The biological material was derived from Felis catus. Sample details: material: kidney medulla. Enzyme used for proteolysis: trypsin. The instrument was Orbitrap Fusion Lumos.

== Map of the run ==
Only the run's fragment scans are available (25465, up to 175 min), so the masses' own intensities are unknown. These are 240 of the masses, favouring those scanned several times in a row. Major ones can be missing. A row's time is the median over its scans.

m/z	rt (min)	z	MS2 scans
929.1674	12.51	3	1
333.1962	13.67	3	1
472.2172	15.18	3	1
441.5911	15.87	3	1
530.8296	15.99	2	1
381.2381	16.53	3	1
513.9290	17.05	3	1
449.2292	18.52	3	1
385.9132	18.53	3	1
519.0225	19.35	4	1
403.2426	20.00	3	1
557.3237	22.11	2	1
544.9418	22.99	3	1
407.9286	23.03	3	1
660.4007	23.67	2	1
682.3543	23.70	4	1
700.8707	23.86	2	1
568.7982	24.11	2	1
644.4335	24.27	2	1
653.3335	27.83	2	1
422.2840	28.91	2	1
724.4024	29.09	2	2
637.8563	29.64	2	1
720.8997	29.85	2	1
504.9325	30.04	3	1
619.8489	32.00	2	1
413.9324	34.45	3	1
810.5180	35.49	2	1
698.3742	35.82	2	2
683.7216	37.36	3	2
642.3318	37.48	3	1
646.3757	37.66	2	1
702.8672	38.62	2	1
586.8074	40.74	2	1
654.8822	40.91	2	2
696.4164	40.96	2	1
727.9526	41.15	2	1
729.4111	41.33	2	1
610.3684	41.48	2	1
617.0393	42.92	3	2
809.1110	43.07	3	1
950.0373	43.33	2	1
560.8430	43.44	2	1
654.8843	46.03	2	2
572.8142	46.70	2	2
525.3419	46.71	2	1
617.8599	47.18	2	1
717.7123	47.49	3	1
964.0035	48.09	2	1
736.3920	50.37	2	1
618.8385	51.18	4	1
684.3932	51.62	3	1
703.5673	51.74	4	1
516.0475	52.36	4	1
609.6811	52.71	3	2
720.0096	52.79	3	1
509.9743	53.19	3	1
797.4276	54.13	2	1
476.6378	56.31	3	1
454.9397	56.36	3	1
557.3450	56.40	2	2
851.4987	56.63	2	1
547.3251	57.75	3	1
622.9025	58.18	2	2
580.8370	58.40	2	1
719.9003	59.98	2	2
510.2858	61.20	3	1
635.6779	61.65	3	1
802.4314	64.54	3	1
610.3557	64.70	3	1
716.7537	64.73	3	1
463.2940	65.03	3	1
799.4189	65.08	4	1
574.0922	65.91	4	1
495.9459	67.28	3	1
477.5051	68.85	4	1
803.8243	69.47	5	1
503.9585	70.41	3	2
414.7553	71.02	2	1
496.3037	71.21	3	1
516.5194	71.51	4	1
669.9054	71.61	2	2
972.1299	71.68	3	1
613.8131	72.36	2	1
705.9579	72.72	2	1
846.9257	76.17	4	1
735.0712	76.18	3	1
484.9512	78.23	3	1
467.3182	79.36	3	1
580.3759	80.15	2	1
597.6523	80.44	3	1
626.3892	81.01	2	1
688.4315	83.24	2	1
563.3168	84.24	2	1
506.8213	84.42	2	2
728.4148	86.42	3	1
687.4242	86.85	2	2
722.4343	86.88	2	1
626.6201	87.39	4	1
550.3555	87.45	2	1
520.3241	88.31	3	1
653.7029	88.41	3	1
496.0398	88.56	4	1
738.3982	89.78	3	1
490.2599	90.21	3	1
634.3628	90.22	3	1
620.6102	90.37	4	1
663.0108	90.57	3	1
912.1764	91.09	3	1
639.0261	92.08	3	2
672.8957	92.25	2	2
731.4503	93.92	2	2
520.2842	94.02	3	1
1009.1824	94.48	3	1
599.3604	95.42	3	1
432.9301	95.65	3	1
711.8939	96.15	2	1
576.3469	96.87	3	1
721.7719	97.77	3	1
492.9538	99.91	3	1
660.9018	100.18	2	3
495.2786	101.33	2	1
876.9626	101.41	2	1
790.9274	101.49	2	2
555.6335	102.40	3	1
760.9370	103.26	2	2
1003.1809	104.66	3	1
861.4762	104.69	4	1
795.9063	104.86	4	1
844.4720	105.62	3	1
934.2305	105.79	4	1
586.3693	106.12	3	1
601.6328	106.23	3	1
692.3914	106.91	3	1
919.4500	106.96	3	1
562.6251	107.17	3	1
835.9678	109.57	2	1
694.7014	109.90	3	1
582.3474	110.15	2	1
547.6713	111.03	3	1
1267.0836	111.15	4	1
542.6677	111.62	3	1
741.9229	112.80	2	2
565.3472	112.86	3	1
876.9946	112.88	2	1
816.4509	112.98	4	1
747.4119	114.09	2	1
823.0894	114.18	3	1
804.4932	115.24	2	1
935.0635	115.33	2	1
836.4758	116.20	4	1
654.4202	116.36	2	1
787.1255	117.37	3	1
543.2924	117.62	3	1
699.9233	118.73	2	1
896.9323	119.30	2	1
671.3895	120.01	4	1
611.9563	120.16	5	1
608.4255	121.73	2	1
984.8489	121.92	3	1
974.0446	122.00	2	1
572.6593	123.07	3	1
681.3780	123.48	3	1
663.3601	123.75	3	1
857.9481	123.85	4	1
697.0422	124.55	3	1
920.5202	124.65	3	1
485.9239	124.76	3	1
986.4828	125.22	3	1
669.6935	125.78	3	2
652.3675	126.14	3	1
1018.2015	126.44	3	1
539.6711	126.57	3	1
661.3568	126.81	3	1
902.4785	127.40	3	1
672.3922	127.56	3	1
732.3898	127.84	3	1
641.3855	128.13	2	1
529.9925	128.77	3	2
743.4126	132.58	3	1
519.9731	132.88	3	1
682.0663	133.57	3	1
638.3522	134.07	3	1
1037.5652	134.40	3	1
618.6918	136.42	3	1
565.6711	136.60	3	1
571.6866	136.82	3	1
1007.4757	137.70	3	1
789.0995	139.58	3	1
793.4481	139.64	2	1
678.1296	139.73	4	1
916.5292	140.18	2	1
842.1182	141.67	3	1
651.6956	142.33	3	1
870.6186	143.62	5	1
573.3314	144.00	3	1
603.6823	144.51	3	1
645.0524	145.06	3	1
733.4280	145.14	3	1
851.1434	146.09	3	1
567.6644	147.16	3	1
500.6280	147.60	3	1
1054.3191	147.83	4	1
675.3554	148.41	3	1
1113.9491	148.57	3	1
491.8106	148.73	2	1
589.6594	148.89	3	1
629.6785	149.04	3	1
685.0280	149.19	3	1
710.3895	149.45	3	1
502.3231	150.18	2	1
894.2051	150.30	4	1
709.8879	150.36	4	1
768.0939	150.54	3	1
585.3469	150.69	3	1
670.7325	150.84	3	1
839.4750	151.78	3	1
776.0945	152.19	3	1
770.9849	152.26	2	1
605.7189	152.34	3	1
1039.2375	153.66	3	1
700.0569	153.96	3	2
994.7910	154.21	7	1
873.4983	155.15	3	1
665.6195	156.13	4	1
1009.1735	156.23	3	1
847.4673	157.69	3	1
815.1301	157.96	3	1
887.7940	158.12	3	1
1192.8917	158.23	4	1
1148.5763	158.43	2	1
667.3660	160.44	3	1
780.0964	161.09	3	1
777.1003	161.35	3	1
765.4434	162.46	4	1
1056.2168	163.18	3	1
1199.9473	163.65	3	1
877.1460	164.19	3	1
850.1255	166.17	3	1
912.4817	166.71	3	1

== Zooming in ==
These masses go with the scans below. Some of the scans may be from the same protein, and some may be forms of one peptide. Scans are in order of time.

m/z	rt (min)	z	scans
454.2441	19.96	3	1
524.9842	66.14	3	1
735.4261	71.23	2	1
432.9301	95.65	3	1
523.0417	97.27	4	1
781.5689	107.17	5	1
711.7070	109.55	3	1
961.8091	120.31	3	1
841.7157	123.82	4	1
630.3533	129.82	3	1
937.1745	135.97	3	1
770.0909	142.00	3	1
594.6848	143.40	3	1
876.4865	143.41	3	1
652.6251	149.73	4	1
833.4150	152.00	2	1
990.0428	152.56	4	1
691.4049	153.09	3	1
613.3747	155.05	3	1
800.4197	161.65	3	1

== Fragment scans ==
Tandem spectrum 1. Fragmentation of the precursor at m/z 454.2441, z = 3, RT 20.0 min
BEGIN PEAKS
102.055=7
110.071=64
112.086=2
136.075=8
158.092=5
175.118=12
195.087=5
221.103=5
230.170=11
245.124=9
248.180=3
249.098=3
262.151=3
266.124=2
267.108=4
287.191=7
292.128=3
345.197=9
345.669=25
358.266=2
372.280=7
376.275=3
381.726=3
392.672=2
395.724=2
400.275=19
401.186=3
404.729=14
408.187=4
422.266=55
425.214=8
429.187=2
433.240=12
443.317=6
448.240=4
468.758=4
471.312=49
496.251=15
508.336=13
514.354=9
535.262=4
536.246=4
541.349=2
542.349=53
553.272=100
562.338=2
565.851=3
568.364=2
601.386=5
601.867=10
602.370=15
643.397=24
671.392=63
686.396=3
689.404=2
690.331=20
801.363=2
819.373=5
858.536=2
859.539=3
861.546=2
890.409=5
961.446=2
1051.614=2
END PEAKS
Sequence: (+229.16)-GLAAEHGAYSR
P(correct): 99%
Alternative assignments: none close
Labelled peaks:
- imm E, 102.06
- imm H, 110.07
- imm R-NH3, 112.09
- imm Y, 136.08
- y1-NH3, 158.09
- y1, 175.12
- internal HG, 195.09
- cleaved tag, 230.17
- y2-NH3, 245.12
- internal EH-H2O, 249.10
- y2, 262.15
- internal HGA, 266.12
- internal EH, 267.11
- b1, 287.19
- internal GAY, 292.13
- y6^2, 345.67
- a2, 372.28
- b6-H2O^2, 395.72
- b2, 400.28
- y7-H2O^2, 401.19
- b6^2, 404.73
- y3-NH3, 408.19
- y3, 425.21
- internal HGAY, 429.19
- b7^2, 433.24
- a3, 443.32
- precursor-H2O^3, 448.24
- b8^2, 468.76
- b3, 471.31
- y4, 496.25
- a4, 514.35
- y5-H2O, 535.26
- y5-NH3, 536.25
- b4, 542.35
- y5, 553.27
- a5, 643.40
- b5, 671.39
- y6, 690.33
- y7-H2O, 801.36
- y7, 819.37
- y8, 890.41
- y9, 961.45

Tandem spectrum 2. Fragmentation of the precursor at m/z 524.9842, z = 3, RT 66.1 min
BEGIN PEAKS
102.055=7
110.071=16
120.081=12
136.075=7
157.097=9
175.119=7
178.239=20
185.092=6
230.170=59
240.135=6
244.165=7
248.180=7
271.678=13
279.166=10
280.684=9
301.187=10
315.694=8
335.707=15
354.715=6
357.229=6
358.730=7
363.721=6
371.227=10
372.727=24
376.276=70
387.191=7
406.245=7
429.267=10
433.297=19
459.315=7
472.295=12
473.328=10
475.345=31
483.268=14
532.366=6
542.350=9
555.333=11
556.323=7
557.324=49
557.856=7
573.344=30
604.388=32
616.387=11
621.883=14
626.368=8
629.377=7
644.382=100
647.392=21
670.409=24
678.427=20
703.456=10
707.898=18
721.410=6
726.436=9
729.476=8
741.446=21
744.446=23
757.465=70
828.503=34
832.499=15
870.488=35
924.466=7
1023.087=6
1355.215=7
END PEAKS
Sequence: (+229.16)-AQQLAEVEVK(+229.16)
P(correct): 99%
Alternative assignments: none close
Labelled peaks:
- imm E, 102.06
- cleaved tag, 230.17
- y1, 376.28
- b2, 429.27
- y2, 475.35
- b3, 557.32
- y3, 604.39
- b4, 670.41
- y4, 703.46
- b5, 741.45
- y5, 832.50
- b6, 870.49

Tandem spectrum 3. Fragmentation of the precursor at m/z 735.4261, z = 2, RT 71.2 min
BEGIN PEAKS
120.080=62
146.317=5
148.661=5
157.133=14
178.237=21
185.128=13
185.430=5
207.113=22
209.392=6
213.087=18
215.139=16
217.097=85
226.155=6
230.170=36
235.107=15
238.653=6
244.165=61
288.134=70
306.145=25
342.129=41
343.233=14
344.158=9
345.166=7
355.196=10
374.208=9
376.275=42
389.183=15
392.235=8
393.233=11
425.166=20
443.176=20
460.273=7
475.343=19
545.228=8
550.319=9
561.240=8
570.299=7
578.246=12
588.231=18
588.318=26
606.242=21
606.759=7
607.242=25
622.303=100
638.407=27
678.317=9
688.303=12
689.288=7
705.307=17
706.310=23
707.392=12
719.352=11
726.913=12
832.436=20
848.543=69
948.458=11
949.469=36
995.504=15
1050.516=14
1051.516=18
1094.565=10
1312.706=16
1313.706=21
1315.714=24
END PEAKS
Sequence: (+229.16)-YNDPIYVK(+229.16)
P(correct): 99%
Alternative assignments: none close
Labelled peaks:
- cleaved tag, 230.17
- internal PIY, 374.21
- y1, 376.28
- b1, 393.23
- y2, 475.34
- b3, 622.30
- y3, 638.41
- b4, 719.35
- precursor-NH3^2, 726.91
- b5, 832.44
- y5, 848.54
- b6, 995.50
- b7, 1094.57

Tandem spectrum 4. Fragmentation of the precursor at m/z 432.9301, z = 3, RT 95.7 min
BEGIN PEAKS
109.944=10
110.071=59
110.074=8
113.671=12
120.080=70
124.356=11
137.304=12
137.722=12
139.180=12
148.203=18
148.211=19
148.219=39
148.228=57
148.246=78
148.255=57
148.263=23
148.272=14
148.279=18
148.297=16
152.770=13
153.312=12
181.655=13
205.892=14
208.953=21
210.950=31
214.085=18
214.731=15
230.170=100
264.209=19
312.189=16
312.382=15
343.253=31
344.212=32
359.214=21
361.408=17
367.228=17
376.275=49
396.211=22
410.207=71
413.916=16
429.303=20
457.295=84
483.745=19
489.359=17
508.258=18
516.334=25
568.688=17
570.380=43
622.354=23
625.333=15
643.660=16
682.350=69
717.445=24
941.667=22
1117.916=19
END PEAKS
Sequence: (+229.16)-NILFM(+15.99)GK(+229.16)
P(correct): 98%
Alternative assignments: none close
Labelled peaks:
- imm F, 120.08
- cleaved tag, 230.17
- b1, 344.21
- y1, 376.28
- a2, 429.30
- b2, 457.30
- y3-CH4SO, 516.33
- b3, 570.38
- b4, 717.45

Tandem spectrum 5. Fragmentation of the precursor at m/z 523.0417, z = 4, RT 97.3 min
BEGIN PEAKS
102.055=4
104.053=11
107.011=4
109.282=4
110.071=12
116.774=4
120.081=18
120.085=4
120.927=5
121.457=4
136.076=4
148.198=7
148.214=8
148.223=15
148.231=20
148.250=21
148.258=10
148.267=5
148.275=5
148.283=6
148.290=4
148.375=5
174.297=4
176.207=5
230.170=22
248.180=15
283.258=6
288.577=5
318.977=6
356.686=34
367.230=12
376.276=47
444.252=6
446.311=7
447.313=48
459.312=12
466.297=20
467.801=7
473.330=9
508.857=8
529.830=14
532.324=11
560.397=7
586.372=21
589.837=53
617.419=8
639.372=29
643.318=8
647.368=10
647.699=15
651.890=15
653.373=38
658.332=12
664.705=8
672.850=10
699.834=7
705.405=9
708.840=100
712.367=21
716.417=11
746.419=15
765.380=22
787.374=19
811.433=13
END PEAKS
Sequence: MQRLEEMLNRDILAK(+229.16)
P(correct): 99%
Alternative assignments: none close
Labelled peaks:
- imm E, 102.06
- imm M, 104.05
- cleaved tag, 230.17
- y1, 376.28
- y2, 447.31
- y7^2, 529.83
- y3, 560.40
- y8^2, 586.37
- y9^2, 651.89
- y14^3, 653.37
- b5, 658.33
- b11-H2O^2, 699.83
- b11^2, 708.84
- y10^2, 716.42
- b12^2, 765.38
- b6, 787.37

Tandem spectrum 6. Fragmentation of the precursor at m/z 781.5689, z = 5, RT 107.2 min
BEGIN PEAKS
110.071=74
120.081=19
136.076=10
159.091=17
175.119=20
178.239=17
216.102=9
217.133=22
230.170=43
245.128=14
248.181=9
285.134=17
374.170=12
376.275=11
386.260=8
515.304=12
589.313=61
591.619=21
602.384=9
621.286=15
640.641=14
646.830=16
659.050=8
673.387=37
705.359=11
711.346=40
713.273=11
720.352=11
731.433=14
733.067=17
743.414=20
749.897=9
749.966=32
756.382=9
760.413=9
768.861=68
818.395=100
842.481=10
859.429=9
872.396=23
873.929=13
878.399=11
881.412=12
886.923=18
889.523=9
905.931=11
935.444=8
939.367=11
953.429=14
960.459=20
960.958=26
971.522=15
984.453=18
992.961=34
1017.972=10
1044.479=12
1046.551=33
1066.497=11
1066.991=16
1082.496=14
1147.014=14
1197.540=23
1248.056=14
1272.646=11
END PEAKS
Sequence: WEK(+229.16)PFEPEHTTEEDFHVDEDTTVRVPMMSR
P(correct): 99%
Alternative assignments: none close
Labelled peaks:
- imm H, 110.07
- imm F, 120.08
- imm W, 159.09
- y1, 175.12
- cleaved tag, 230.17
- y2-NH3, 245.13
- internal FH, 285.13
- internal PFE, 374.17
- y10^2, 589.31
- y15^3, 591.62
- internal K(+229.16)PF, 602.38
- y5, 621.29
- y16^3, 640.64
- y11^2, 646.83
- b3, 673.39
- b9^2, 705.36
- y12^2, 711.35
- y6, 720.35
- internal EK(+229.16)PF, 731.43
- y13^2, 768.86
- y14^2, 818.40
- y7-NH3, 859.43
- y15^2, 886.92
- b13^2, 935.44
- y24^3, 953.43
- y16^2, 960.46
- y16^2 M+1, 960.96
- b14-NH3^2, 984.45
- b14^2, 992.96
- y17^2, 1017.97
- b6, 1046.55
- b15^2, 1066.50
- b15^2 M+1, 1066.99
- y18^2, 1082.50
- y19^2, 1147.01
- y20^2, 1197.54
- y21^2, 1248.06
- b8, 1272.65

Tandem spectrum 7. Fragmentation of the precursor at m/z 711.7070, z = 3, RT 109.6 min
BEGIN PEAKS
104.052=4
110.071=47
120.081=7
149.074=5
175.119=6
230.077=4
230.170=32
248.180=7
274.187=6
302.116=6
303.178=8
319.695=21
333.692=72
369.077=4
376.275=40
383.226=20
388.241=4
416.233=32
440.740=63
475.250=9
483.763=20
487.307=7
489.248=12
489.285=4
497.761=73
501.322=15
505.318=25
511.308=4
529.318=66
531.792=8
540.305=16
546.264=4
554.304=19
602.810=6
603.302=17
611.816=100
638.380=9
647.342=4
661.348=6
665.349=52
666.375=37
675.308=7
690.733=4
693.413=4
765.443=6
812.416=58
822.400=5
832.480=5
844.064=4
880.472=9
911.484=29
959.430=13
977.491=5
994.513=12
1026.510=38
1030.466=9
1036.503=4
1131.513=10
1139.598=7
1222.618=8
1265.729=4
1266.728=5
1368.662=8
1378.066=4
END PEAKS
Sequence: (+229.16)-GEIHVDNIDVFC(+57.02)EK(+229.16)
P(correct): 99%
Alternative assignments: none close
Labelled peaks:
- imm H, 110.07
- imm F, 120.08
- internal DN, 230.08
- cleaved tag, 230.17
- b4^2, 333.69
- y1, 376.28
- b5^2, 383.23
- a2, 388.24
- b2, 416.23
- b6^2, 440.74
- y2-H2O, 487.31
- b7-NH3^2, 489.25
- b7^2, 497.76
- a3, 501.32
- y2, 505.32
- b3-H2O, 511.31
- b3, 529.32
- b8^2, 554.30
- b9-H2O^2, 602.81
- b9-NH3^2, 603.30
- b9^2, 611.82
- a4, 638.38
- y3-H2O, 647.34
- b10^2, 661.35
- y3, 665.35
- b4, 666.38
- b5, 765.44
- y4, 812.42
- b6, 880.47
- y5, 911.48
- b7-NH3, 977.49
- b7, 994.51
- y6, 1026.51
- y7, 1139.60
- b9, 1222.62
- y9, 1368.66

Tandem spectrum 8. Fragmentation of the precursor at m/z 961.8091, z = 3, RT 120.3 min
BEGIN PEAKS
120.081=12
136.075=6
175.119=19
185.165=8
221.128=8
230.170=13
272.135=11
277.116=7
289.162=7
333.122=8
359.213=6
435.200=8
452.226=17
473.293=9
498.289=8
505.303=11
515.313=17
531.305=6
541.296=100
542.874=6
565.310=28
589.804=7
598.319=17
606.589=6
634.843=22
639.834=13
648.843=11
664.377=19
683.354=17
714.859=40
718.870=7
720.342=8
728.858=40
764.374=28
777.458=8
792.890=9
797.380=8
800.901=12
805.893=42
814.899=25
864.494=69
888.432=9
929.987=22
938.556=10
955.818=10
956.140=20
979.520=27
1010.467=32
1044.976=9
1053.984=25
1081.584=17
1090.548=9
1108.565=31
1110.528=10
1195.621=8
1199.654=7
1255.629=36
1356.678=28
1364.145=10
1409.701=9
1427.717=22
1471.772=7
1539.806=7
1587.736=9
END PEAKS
Sequence: (+229.16)-ERPGPSLDNTC(+57.02)ATFEDSLVLYNR
P(correct): 99%
Alternative assignments: none close
Labelled peaks:
- imm F, 120.08
- imm Y, 136.08
- y1, 175.12
- cleaved tag, 230.17
- y2-NH3, 272.14
- internal FE, 277.12
- y2, 289.16
- internal TC(+57.02)A, 333.12
- b1, 359.21
- y3-NH3, 435.20
- y3, 452.23
- b2-NH3, 498.29
- b2, 515.31
- b8^2, 541.30
- y4, 565.31
- b9-NH3^2, 589.80
- b9^2, 598.32
- b10-H2O^2, 639.83
- b10^2, 648.84
- y5, 664.38
- b11-NH3^2, 720.34
- b11^2, 728.86
- b12^2, 764.37
- y6, 777.46
- b13-H2O^2, 805.89
- b13^2, 814.90
- y7, 864.49
- b14^2, 888.43
- precursor-NH3^3, 956.14
- y8, 979.52
- b16^2, 1010.47
- b17-H2O^2, 1044.98
- b17^2, 1053.98
- b8, 1081.58
- y9-H2O, 1090.55
- y9, 1108.57
- b18^2, 1110.53
- b9, 1195.62
- y10, 1255.63
- y11, 1356.68
- y12-H2O, 1409.70
- y12, 1427.72
- y13, 1587.74

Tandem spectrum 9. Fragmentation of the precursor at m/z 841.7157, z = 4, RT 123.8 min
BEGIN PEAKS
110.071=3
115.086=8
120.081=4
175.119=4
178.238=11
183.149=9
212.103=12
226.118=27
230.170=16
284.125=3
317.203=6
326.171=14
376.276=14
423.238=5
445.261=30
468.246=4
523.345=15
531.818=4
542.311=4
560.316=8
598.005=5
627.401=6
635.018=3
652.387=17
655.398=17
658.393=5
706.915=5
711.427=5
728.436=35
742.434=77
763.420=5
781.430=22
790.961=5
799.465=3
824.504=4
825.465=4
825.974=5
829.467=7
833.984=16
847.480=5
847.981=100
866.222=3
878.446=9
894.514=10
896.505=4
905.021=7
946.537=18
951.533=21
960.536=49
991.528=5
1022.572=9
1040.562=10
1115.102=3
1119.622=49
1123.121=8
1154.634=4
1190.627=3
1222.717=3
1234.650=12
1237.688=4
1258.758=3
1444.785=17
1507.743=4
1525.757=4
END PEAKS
Sequence: (+229.16)-SQPIPGPRPVGPAPNPQPIDPAGLEEFK(+229.16)
P(correct): 99%
Alternative assignments: none close
Labelled peaks:
- imm F, 120.08
- internal PN, 212.10
- internal QP, 226.12
- cleaved tag, 230.17
- internal DPA, 284.13
- b1, 317.20
- internal PID, 326.17
- y1, 376.28
- b2, 445.26
- internal PAGLE, 468.25
- y2, 523.35
- b8^2, 531.82
- b3, 542.31
- y8^2, 560.32
- a4, 627.40
- y3, 652.39
- b4, 655.40
- b11^2, 658.39
- b12^2, 706.92
- b13^2, 742.43
- y4-H2O, 763.42
- y4, 781.43
- b14^2, 790.96
- b15^2, 847.98
- y5, 894.51
- b16^2, 896.51
- y6, 951.53
- b17^2, 960.54
- y7, 1022.57
- y8, 1119.62
- b20^2, 1123.12
- y9, 1234.65
- b10, 1258.76
- y11, 1444.79

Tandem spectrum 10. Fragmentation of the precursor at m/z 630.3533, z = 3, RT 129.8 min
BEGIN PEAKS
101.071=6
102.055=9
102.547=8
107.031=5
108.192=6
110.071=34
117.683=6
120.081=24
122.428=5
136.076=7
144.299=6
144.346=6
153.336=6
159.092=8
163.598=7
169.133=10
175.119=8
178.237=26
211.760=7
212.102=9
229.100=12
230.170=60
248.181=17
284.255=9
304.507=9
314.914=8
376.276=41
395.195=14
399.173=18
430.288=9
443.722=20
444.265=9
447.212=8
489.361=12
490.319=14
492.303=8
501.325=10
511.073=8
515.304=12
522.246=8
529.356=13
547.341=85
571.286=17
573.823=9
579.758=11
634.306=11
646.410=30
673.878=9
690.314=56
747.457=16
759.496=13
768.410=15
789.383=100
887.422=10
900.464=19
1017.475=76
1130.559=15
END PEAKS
Sequence: (+229.16)-DTEDVPMILVGNK(+229.16)
P(correct): 99%
Alternative assignments: none close
Labelled peaks:
- imm E, 102.06
- internal PM, 229.10
- cleaved tag, 230.17
- y1, 376.28
- y2, 490.32
- y3, 547.34
- y4, 646.41
- b4, 690.31
- y5, 759.50
- b5, 789.38
- b7, 1017.48
- b8, 1130.56

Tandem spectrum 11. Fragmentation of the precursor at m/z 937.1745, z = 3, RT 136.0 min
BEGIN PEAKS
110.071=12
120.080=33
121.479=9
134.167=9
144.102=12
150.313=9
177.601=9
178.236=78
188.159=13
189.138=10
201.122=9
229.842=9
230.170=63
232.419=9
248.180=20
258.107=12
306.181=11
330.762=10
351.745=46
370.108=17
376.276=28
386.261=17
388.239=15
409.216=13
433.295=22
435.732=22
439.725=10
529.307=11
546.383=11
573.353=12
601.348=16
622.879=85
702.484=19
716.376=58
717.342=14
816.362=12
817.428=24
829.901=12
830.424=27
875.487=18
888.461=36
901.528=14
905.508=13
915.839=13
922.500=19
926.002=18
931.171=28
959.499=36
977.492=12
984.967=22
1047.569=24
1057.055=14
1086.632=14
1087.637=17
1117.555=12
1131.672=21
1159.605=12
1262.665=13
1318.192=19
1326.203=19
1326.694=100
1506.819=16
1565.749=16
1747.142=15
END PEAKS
Sequence: (+229.16)-GTGGVDTAATGSVFDISNLDRLGK(+229.16)
P(correct): 99%
Alternative assignments: none close
Labelled peaks:
- imm F, 120.08
- internal IS, 201.12
- cleaved tag, 230.17
- y4^2, 351.75
- y1, 376.28
- b2, 388.24
- y2, 433.30
- y3, 546.38
- a5, 573.35
- b5, 601.35
- y9^2, 622.88
- y4, 702.48
- b6, 716.38
- b7, 817.43
- y14^2, 875.49
- b8, 888.46
- y15^2, 926.00
- precursor-H2O^3, 931.17
- b9, 959.50
- y18^2, 1047.57
- b11, 1117.56
- y8, 1131.67
- b15, 1565.75

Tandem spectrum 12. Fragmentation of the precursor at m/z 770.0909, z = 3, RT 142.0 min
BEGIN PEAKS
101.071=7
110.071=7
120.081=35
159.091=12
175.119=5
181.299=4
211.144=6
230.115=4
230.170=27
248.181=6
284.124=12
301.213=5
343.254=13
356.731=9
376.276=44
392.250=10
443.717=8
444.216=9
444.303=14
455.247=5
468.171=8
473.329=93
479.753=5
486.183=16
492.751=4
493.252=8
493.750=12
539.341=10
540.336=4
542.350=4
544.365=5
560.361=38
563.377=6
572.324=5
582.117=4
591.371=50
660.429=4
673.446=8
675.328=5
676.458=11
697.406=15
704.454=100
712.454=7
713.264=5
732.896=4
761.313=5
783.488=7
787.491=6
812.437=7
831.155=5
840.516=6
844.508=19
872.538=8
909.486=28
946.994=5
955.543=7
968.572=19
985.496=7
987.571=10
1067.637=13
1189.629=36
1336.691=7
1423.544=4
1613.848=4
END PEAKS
Sequence: (+229.16)-ITFIPADSDFQGNLSPK(+229.16)
P(correct): 99%
Alternative assignments: none close
Labelled peaks:
- imm Q, 101.07
- imm F, 120.08
- internal IP, 211.14
- cleaved tag, 230.17
- internal PAD, 284.12
- b1, 343.25
- y1, 376.28
- b2, 444.30
- y2, 473.33
- internal PADSD, 486.18
- y3-H2O, 542.35
- y3, 560.36
- a3, 563.38
- b3, 591.37
- y4, 673.45
- a4, 676.46
- b4, 704.45
- y5, 787.49
- y6, 844.51
- b6, 872.54
- y7-NH3, 955.54
- b7, 987.57
- b9, 1189.63
- b10, 1336.69
Probable second peptide in the scan: (+229.16)-IIQQAGQVWFPDSAYK(+229.16) (3+, m/z 770.43): y2 539.34, y4 697.41, b4 712.45, b5 783.49, y5 812.44, b6 840.52, y6 909.49, b7 968.57, b8 1067.64

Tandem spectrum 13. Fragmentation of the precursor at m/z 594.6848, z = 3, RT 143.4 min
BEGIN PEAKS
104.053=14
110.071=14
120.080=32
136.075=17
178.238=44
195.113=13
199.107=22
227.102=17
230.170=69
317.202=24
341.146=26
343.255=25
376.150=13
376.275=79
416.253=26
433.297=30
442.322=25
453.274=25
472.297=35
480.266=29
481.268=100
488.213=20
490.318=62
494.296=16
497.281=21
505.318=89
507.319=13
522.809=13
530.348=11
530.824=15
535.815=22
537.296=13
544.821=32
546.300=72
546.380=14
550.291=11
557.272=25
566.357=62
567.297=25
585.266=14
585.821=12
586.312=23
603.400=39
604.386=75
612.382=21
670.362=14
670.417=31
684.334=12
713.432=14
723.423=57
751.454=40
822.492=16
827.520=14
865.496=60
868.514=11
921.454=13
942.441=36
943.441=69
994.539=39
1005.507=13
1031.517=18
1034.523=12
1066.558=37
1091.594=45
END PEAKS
Sequence: (+229.16)-ELPPGVEDLLNK(+229.16)
P(correct): 99%
Alternative assignments: none close
Labelled peaks:
- cleaved tag, 230.17
- y1, 376.28
- b2, 472.30
- y2, 490.32
- y3, 603.40
- b5, 723.42
- b6, 822.49
- b8, 1066.56

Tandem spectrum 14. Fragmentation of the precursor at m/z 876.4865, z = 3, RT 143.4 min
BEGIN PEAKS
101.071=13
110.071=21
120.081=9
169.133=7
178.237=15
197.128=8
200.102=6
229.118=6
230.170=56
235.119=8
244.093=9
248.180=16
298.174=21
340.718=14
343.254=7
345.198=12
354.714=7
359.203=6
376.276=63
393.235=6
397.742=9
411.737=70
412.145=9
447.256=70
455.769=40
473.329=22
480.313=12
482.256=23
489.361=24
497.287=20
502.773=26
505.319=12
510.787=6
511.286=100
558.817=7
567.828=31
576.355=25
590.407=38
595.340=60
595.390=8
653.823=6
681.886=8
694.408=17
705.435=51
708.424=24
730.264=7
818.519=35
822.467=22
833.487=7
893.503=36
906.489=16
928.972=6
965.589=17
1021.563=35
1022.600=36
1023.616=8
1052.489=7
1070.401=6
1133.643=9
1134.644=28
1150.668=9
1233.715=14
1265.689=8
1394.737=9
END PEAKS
Sequence: (+229.16)-LHDINAQLVEDQGFLDTLK(+229.16)
P(correct): 99%
Alternative assignments: none close
Labelled peaks:
- imm Q, 101.07
- imm H, 110.07
- imm F, 120.08
- internal AQ, 200.10
- internal DI, 229.12
- cleaved tag, 230.17
- internal DQ, 244.09
- b3^2, 298.17
- b1, 343.25
- b4^2, 354.71
- y1, 376.28
- b5^2, 411.74
- b6^2, 447.26
- b2, 480.31
- y2, 489.36
- b7-NH3^2, 502.77
- b7^2, 511.29
- b8-H2O^2, 558.82
- b8^2, 567.83
- y3, 590.41
- b3, 595.34
- b10^2, 681.89
- y4, 705.44
- b4, 708.42
- y5, 818.52
- b5, 822.47
- b6, 893.50
- y6, 965.59
- b7, 1021.56
- y7, 1022.60
- y8-NH3, 1133.64
- b8, 1134.64
- y8, 1150.67
- b9, 1233.72
- y9, 1265.69
- y10, 1394.74

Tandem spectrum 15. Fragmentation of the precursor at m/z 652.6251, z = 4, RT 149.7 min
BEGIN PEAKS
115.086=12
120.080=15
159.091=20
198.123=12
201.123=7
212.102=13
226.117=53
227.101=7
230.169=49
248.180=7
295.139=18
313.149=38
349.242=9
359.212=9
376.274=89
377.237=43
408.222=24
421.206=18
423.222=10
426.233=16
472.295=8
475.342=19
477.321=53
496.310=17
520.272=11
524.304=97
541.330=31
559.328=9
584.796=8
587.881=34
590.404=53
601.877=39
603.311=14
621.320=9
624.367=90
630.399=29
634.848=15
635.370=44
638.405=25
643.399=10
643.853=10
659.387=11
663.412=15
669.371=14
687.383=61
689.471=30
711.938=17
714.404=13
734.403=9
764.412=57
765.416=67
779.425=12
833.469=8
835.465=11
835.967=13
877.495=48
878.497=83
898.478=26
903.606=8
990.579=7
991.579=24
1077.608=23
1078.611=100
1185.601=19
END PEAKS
Sequence: (+229.16)-EISQPNWTPPPEVTLVLTK(+229.16)
P(correct): 99%
Alternative assignments: none close
Labelled peaks:
- imm W, 159.09
- cleaved tag, 230.17
- internal SQP-H2O, 295.14
- internal SQP, 313.15
- b1, 359.21
- y1, 376.27
- internal PPPE, 421.21
- internal PPEV, 423.22
- internal ISQP, 426.23
- b2, 472.30
- y2, 477.32
- internal PPPEV, 520.27
- b3, 559.33
- y3, 590.40
- internal PPPEVT, 621.32
- a4, 659.39
- y10^2, 663.41
- b4-H2O, 669.37
- b4, 687.38
- y4, 689.47
- y11^2, 711.94
- b6, 898.48
- y6, 903.61
- b8, 1185.60

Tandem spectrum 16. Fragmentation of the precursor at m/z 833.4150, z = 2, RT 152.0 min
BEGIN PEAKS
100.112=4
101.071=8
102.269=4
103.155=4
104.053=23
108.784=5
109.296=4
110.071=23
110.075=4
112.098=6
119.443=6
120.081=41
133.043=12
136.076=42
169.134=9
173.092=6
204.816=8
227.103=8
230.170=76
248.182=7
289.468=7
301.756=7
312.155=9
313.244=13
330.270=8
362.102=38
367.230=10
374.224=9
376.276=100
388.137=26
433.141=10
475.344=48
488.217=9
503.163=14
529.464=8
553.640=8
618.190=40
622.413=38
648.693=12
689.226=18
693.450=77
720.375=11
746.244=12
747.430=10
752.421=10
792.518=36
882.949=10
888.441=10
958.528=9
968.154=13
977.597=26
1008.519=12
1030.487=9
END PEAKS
Sequence: unknown

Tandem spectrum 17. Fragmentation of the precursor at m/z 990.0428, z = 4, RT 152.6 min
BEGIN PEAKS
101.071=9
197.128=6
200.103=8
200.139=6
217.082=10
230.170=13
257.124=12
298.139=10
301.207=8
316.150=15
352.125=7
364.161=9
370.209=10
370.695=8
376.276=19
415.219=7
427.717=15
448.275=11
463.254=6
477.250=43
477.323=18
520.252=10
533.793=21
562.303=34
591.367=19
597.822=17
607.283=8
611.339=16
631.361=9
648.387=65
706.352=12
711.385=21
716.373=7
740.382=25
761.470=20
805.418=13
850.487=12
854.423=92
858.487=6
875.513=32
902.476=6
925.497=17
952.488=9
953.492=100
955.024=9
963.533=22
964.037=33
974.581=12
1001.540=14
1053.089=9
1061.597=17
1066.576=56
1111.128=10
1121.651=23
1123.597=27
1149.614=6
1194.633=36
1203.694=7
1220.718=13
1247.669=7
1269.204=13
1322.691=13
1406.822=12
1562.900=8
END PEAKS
Sequence: (+229.16)-AFYENVLGAQVSEVVPVPEHGVSVVFVNLGNTK(+229.16)
P(correct): 99%
Alternative assignments: none close
Labelled peaks:
- imm Q, 101.07
- internal VP, 197.13
- internal AQ, 200.10
- internal SE, 217.08
- cleaved tag, 230.17
- internal GAQ, 257.12
- internal VSE-H2O, 298.14
- b1, 301.21
- internal VSE, 316.15
- internal PEH, 364.16
- internal LGAQ, 370.21
- y1, 376.28
- internal VSEV, 415.22
- b2, 448.28
- y2, 477.32
- internal PEHGV, 520.25
- y3, 591.37
- internal PEHGVS, 607.28
- b3, 611.34
- y4-NH3, 631.36
- y4, 648.39
- b4, 740.38
- y5, 761.47
- y14^2, 850.49
- b5, 854.42
- y6-NH3, 858.49
- y6, 875.51
- a6, 925.50
- b6, 953.49
- y16-NH3^2, 955.02
- y16^2, 963.53
- y16^2 M+1, 964.04
- y7, 974.58
- y18-NH3^2, 1053.09
- y18^2, 1061.60
- b7, 1066.58
- y19^2, 1111.13
- y8, 1121.65
- b8, 1123.60
- b9, 1194.63
- y9-NH3, 1203.69
- y9, 1220.72
- b10, 1322.69
- y11, 1406.82
- y13, 1562.90

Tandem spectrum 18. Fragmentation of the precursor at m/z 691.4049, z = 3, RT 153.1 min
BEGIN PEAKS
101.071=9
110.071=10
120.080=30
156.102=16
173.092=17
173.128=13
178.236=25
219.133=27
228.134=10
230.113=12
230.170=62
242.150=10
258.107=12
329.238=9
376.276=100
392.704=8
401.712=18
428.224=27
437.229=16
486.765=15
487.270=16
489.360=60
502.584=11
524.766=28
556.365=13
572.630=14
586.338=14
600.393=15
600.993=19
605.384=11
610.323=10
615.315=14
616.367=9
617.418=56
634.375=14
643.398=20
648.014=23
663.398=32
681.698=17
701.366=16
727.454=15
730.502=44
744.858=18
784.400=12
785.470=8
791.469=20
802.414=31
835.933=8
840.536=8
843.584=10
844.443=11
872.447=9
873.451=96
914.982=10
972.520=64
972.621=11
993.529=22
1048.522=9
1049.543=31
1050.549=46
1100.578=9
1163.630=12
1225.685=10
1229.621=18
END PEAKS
Sequence: (+229.16)-EQVDTAVQELLQLK(+229.16)
P(correct): 99%
Alternative assignments: none close
Labelled peaks:
- imm Q, 101.07
- internal TA, 173.09
- internal QV, 228.13
- internal QE-CO, 230.11
- cleaved tag, 230.17
- internal LQ, 242.15
- internal QE, 258.11
- y1, 376.28
- b2, 487.27
- y2, 489.36
- b3, 586.34
- y3, 617.42
- b4, 701.37
- y4, 730.50
- b5-H2O, 784.40
- b5, 802.41
- y5, 843.58
- b6, 873.45
- b7, 972.52
- y6, 972.62
- b8, 1100.58
- b9, 1229.62

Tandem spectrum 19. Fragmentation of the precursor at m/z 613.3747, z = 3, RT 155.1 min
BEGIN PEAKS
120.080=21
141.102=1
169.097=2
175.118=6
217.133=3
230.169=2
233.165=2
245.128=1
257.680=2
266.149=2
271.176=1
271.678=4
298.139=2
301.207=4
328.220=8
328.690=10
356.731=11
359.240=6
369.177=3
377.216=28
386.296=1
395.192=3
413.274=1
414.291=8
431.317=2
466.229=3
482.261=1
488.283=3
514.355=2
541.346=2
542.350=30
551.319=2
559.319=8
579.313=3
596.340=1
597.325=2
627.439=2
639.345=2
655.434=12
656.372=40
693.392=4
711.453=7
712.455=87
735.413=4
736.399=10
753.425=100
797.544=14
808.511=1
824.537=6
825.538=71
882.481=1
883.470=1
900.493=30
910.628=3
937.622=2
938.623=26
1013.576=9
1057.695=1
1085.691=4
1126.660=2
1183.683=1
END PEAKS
Sequence: (+229.16)-ALQLGLLFPPAEALR
P(correct): 99%
Alternative assignments: none close
Labelled peaks:
- imm F, 120.08
- internal PA-CO, 141.10
- internal PA, 169.10
- y1, 175.12
- internal FP-CO, 217.13
- cleaved tag, 230.17
- internal FP, 245.13
- internal PPA, 266.15
- y2-NH3, 271.18
- internal PAE, 298.14
- b1, 301.21
- y6^2, 328.69
- y3, 359.24
- internal PAEA, 369.18
- y7^2, 377.22
- a2, 386.30
- internal PPAE, 395.19
- b2, 414.29
- internal PPAEA, 466.23
- internal PAEAL, 482.26
- y4, 488.28
- a3, 514.36
- b3, 542.35
- y5, 559.32
- internal PPAEAL, 579.31
- a4, 627.44
- y6-NH3, 639.35
- b4, 655.43
- y6, 656.37
- b5, 712.46
- y7-H2O, 735.41
- y7-NH3, 736.40
- y7, 753.43
- a6, 797.54
- b6-NH3, 808.51
- b6, 825.54
- y8-H2O, 882.48
- y8-NH3, 883.47
- y8, 900.49
- a7, 910.63
- b7, 938.62
- y9, 1013.58
- a8, 1057.70
- b8, 1085.69
- y10, 1126.66
- y11, 1183.68

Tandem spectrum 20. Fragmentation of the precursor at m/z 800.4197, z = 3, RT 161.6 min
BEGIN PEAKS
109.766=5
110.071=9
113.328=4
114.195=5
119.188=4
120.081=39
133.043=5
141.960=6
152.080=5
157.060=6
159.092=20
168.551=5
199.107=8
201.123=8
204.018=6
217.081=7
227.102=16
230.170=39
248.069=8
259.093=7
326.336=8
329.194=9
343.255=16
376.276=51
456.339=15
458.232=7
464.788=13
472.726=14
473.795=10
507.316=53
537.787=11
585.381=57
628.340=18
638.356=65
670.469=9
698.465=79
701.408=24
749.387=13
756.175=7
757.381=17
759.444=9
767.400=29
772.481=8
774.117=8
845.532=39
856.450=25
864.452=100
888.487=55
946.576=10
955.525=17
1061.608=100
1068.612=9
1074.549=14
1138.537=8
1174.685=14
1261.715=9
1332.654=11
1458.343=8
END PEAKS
Sequence: (+229.16)-LLELFTDLSC(+57.02)NPEMMK(+229.16)
P(correct): 99%
Alternative assignments: none close
Labelled peaks:
- imm F, 120.08
- imm C(cam), 133.04
- internal PE-CO, 199.11
- internal LS, 201.12
- internal TD, 217.08
- internal PE, 227.10
- cleaved tag, 230.17
- internal SC(+57.02), 248.07
- b1, 343.26
- y1, 376.28
- b2, 456.34
- y2, 507.32
- b3, 585.38
- y3, 638.36
- a4, 670.47
- b4, 698.47
- y4-H2O, 749.39
- y4, 767.40
- b5, 845.53
- y5, 864.45
- b6, 946.58
- b7, 1061.61
- b8, 1174.69
- b9, 1261.72

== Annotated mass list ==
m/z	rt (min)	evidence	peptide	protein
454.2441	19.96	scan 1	(+229.16)-GLAAEHGAYSR	PLVAP
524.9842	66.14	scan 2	(+229.16)-AQQLAEVEVK(+229.16)	MVP
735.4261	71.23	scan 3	(+229.16)-YNDPIYVK(+229.16)	AP2B1
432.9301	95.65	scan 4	(+229.16)-NILFM(+15.99)GK(+229.16)	SERPINA4
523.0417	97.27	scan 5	MQRLEEMLNRDILAK(+229.16)	SERPINA4
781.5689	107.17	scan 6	WEK(+229.16)PFEPEHTTEEDFHVDEDTTVRVPMMSR	SERPINA4
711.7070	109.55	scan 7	(+229.16)-GEIHVDNIDVFC(+57.02)EK(+229.16)	AMDHD1
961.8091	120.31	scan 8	(+229.16)-ERPGPSLDNTC(+57.02)ATFEDSLVLYNR	EPRS1
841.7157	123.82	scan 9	(+229.16)-SQPIPGPRPVGPAPNPQPIDPAGLEEFK(+229.16)	PLVAP
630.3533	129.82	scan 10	(+229.16)-DTEDVPMILVGNK(+229.16)	RAP1A
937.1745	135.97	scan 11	(+229.16)-GTGGVDTAATGSVFDISNLDRLGK(+229.16)	CKMT1B
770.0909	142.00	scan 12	(+229.16)-ITFIPADSDFQGNLSPK(+229.16)	BSND
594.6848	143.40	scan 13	(+229.16)-ELPPGVEDLLNK(+229.16)	MVP
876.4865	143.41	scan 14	(+229.16)-LHDINAQLVEDQGFLDTLK(+229.16)	a variant or close relative of AP2B1
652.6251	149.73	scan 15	(+229.16)-EISQPNWTPPPEVTLVLTK(+229.16)	PDIA4
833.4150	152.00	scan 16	unknown	-
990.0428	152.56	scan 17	(+229.16)-AFYENVLGAQVSEVVPVPEHGVSVVFVNLGNTK(+229.16)	MCEE
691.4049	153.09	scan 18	(+229.16)-EQVDTAVQELLQLK(+229.16)	EPRS1
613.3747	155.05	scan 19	(+229.16)-ALQLGLLFPPAEALR	ECI1
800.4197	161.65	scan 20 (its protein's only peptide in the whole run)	(+229.16)-LLELFTDLSC(+57.02)NPEMMK(+229.16)	BROX (rests on one peptide)

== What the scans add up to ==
- Scans 1 and 9: 2 peptides of Plasmalemma vesicle associated protein (PLVAP, A0ABI8A7S7). These scans cover residues 2-12 and 393-420 of its 481 residues.
- Scans 2 and 13: 2 peptides of Major vault protein (MVP, A0ABI7ZBV4). These scans cover residues 418-429 and 784-793 of its 890 residues.
- Scans 3 and 14: 2 peptides of AP complex subunit beta (AP2B1, A0ABI7YT77) or of its close relatives.
- Scans 4, 5 and 6: 3 peptides of Serpin domain-containing protein (SERPINA4, A0ABI7Y024). These scans cover residues 285-314, 351-365 and 472-478 of its 500 residues.
- Scans 8 and 18: 2 peptides of Glutamate--tRNA ligase (EPRS1, A0ABI7W2Q3). These scans cover residues 741-763 and 932-945 of its 1576 residues.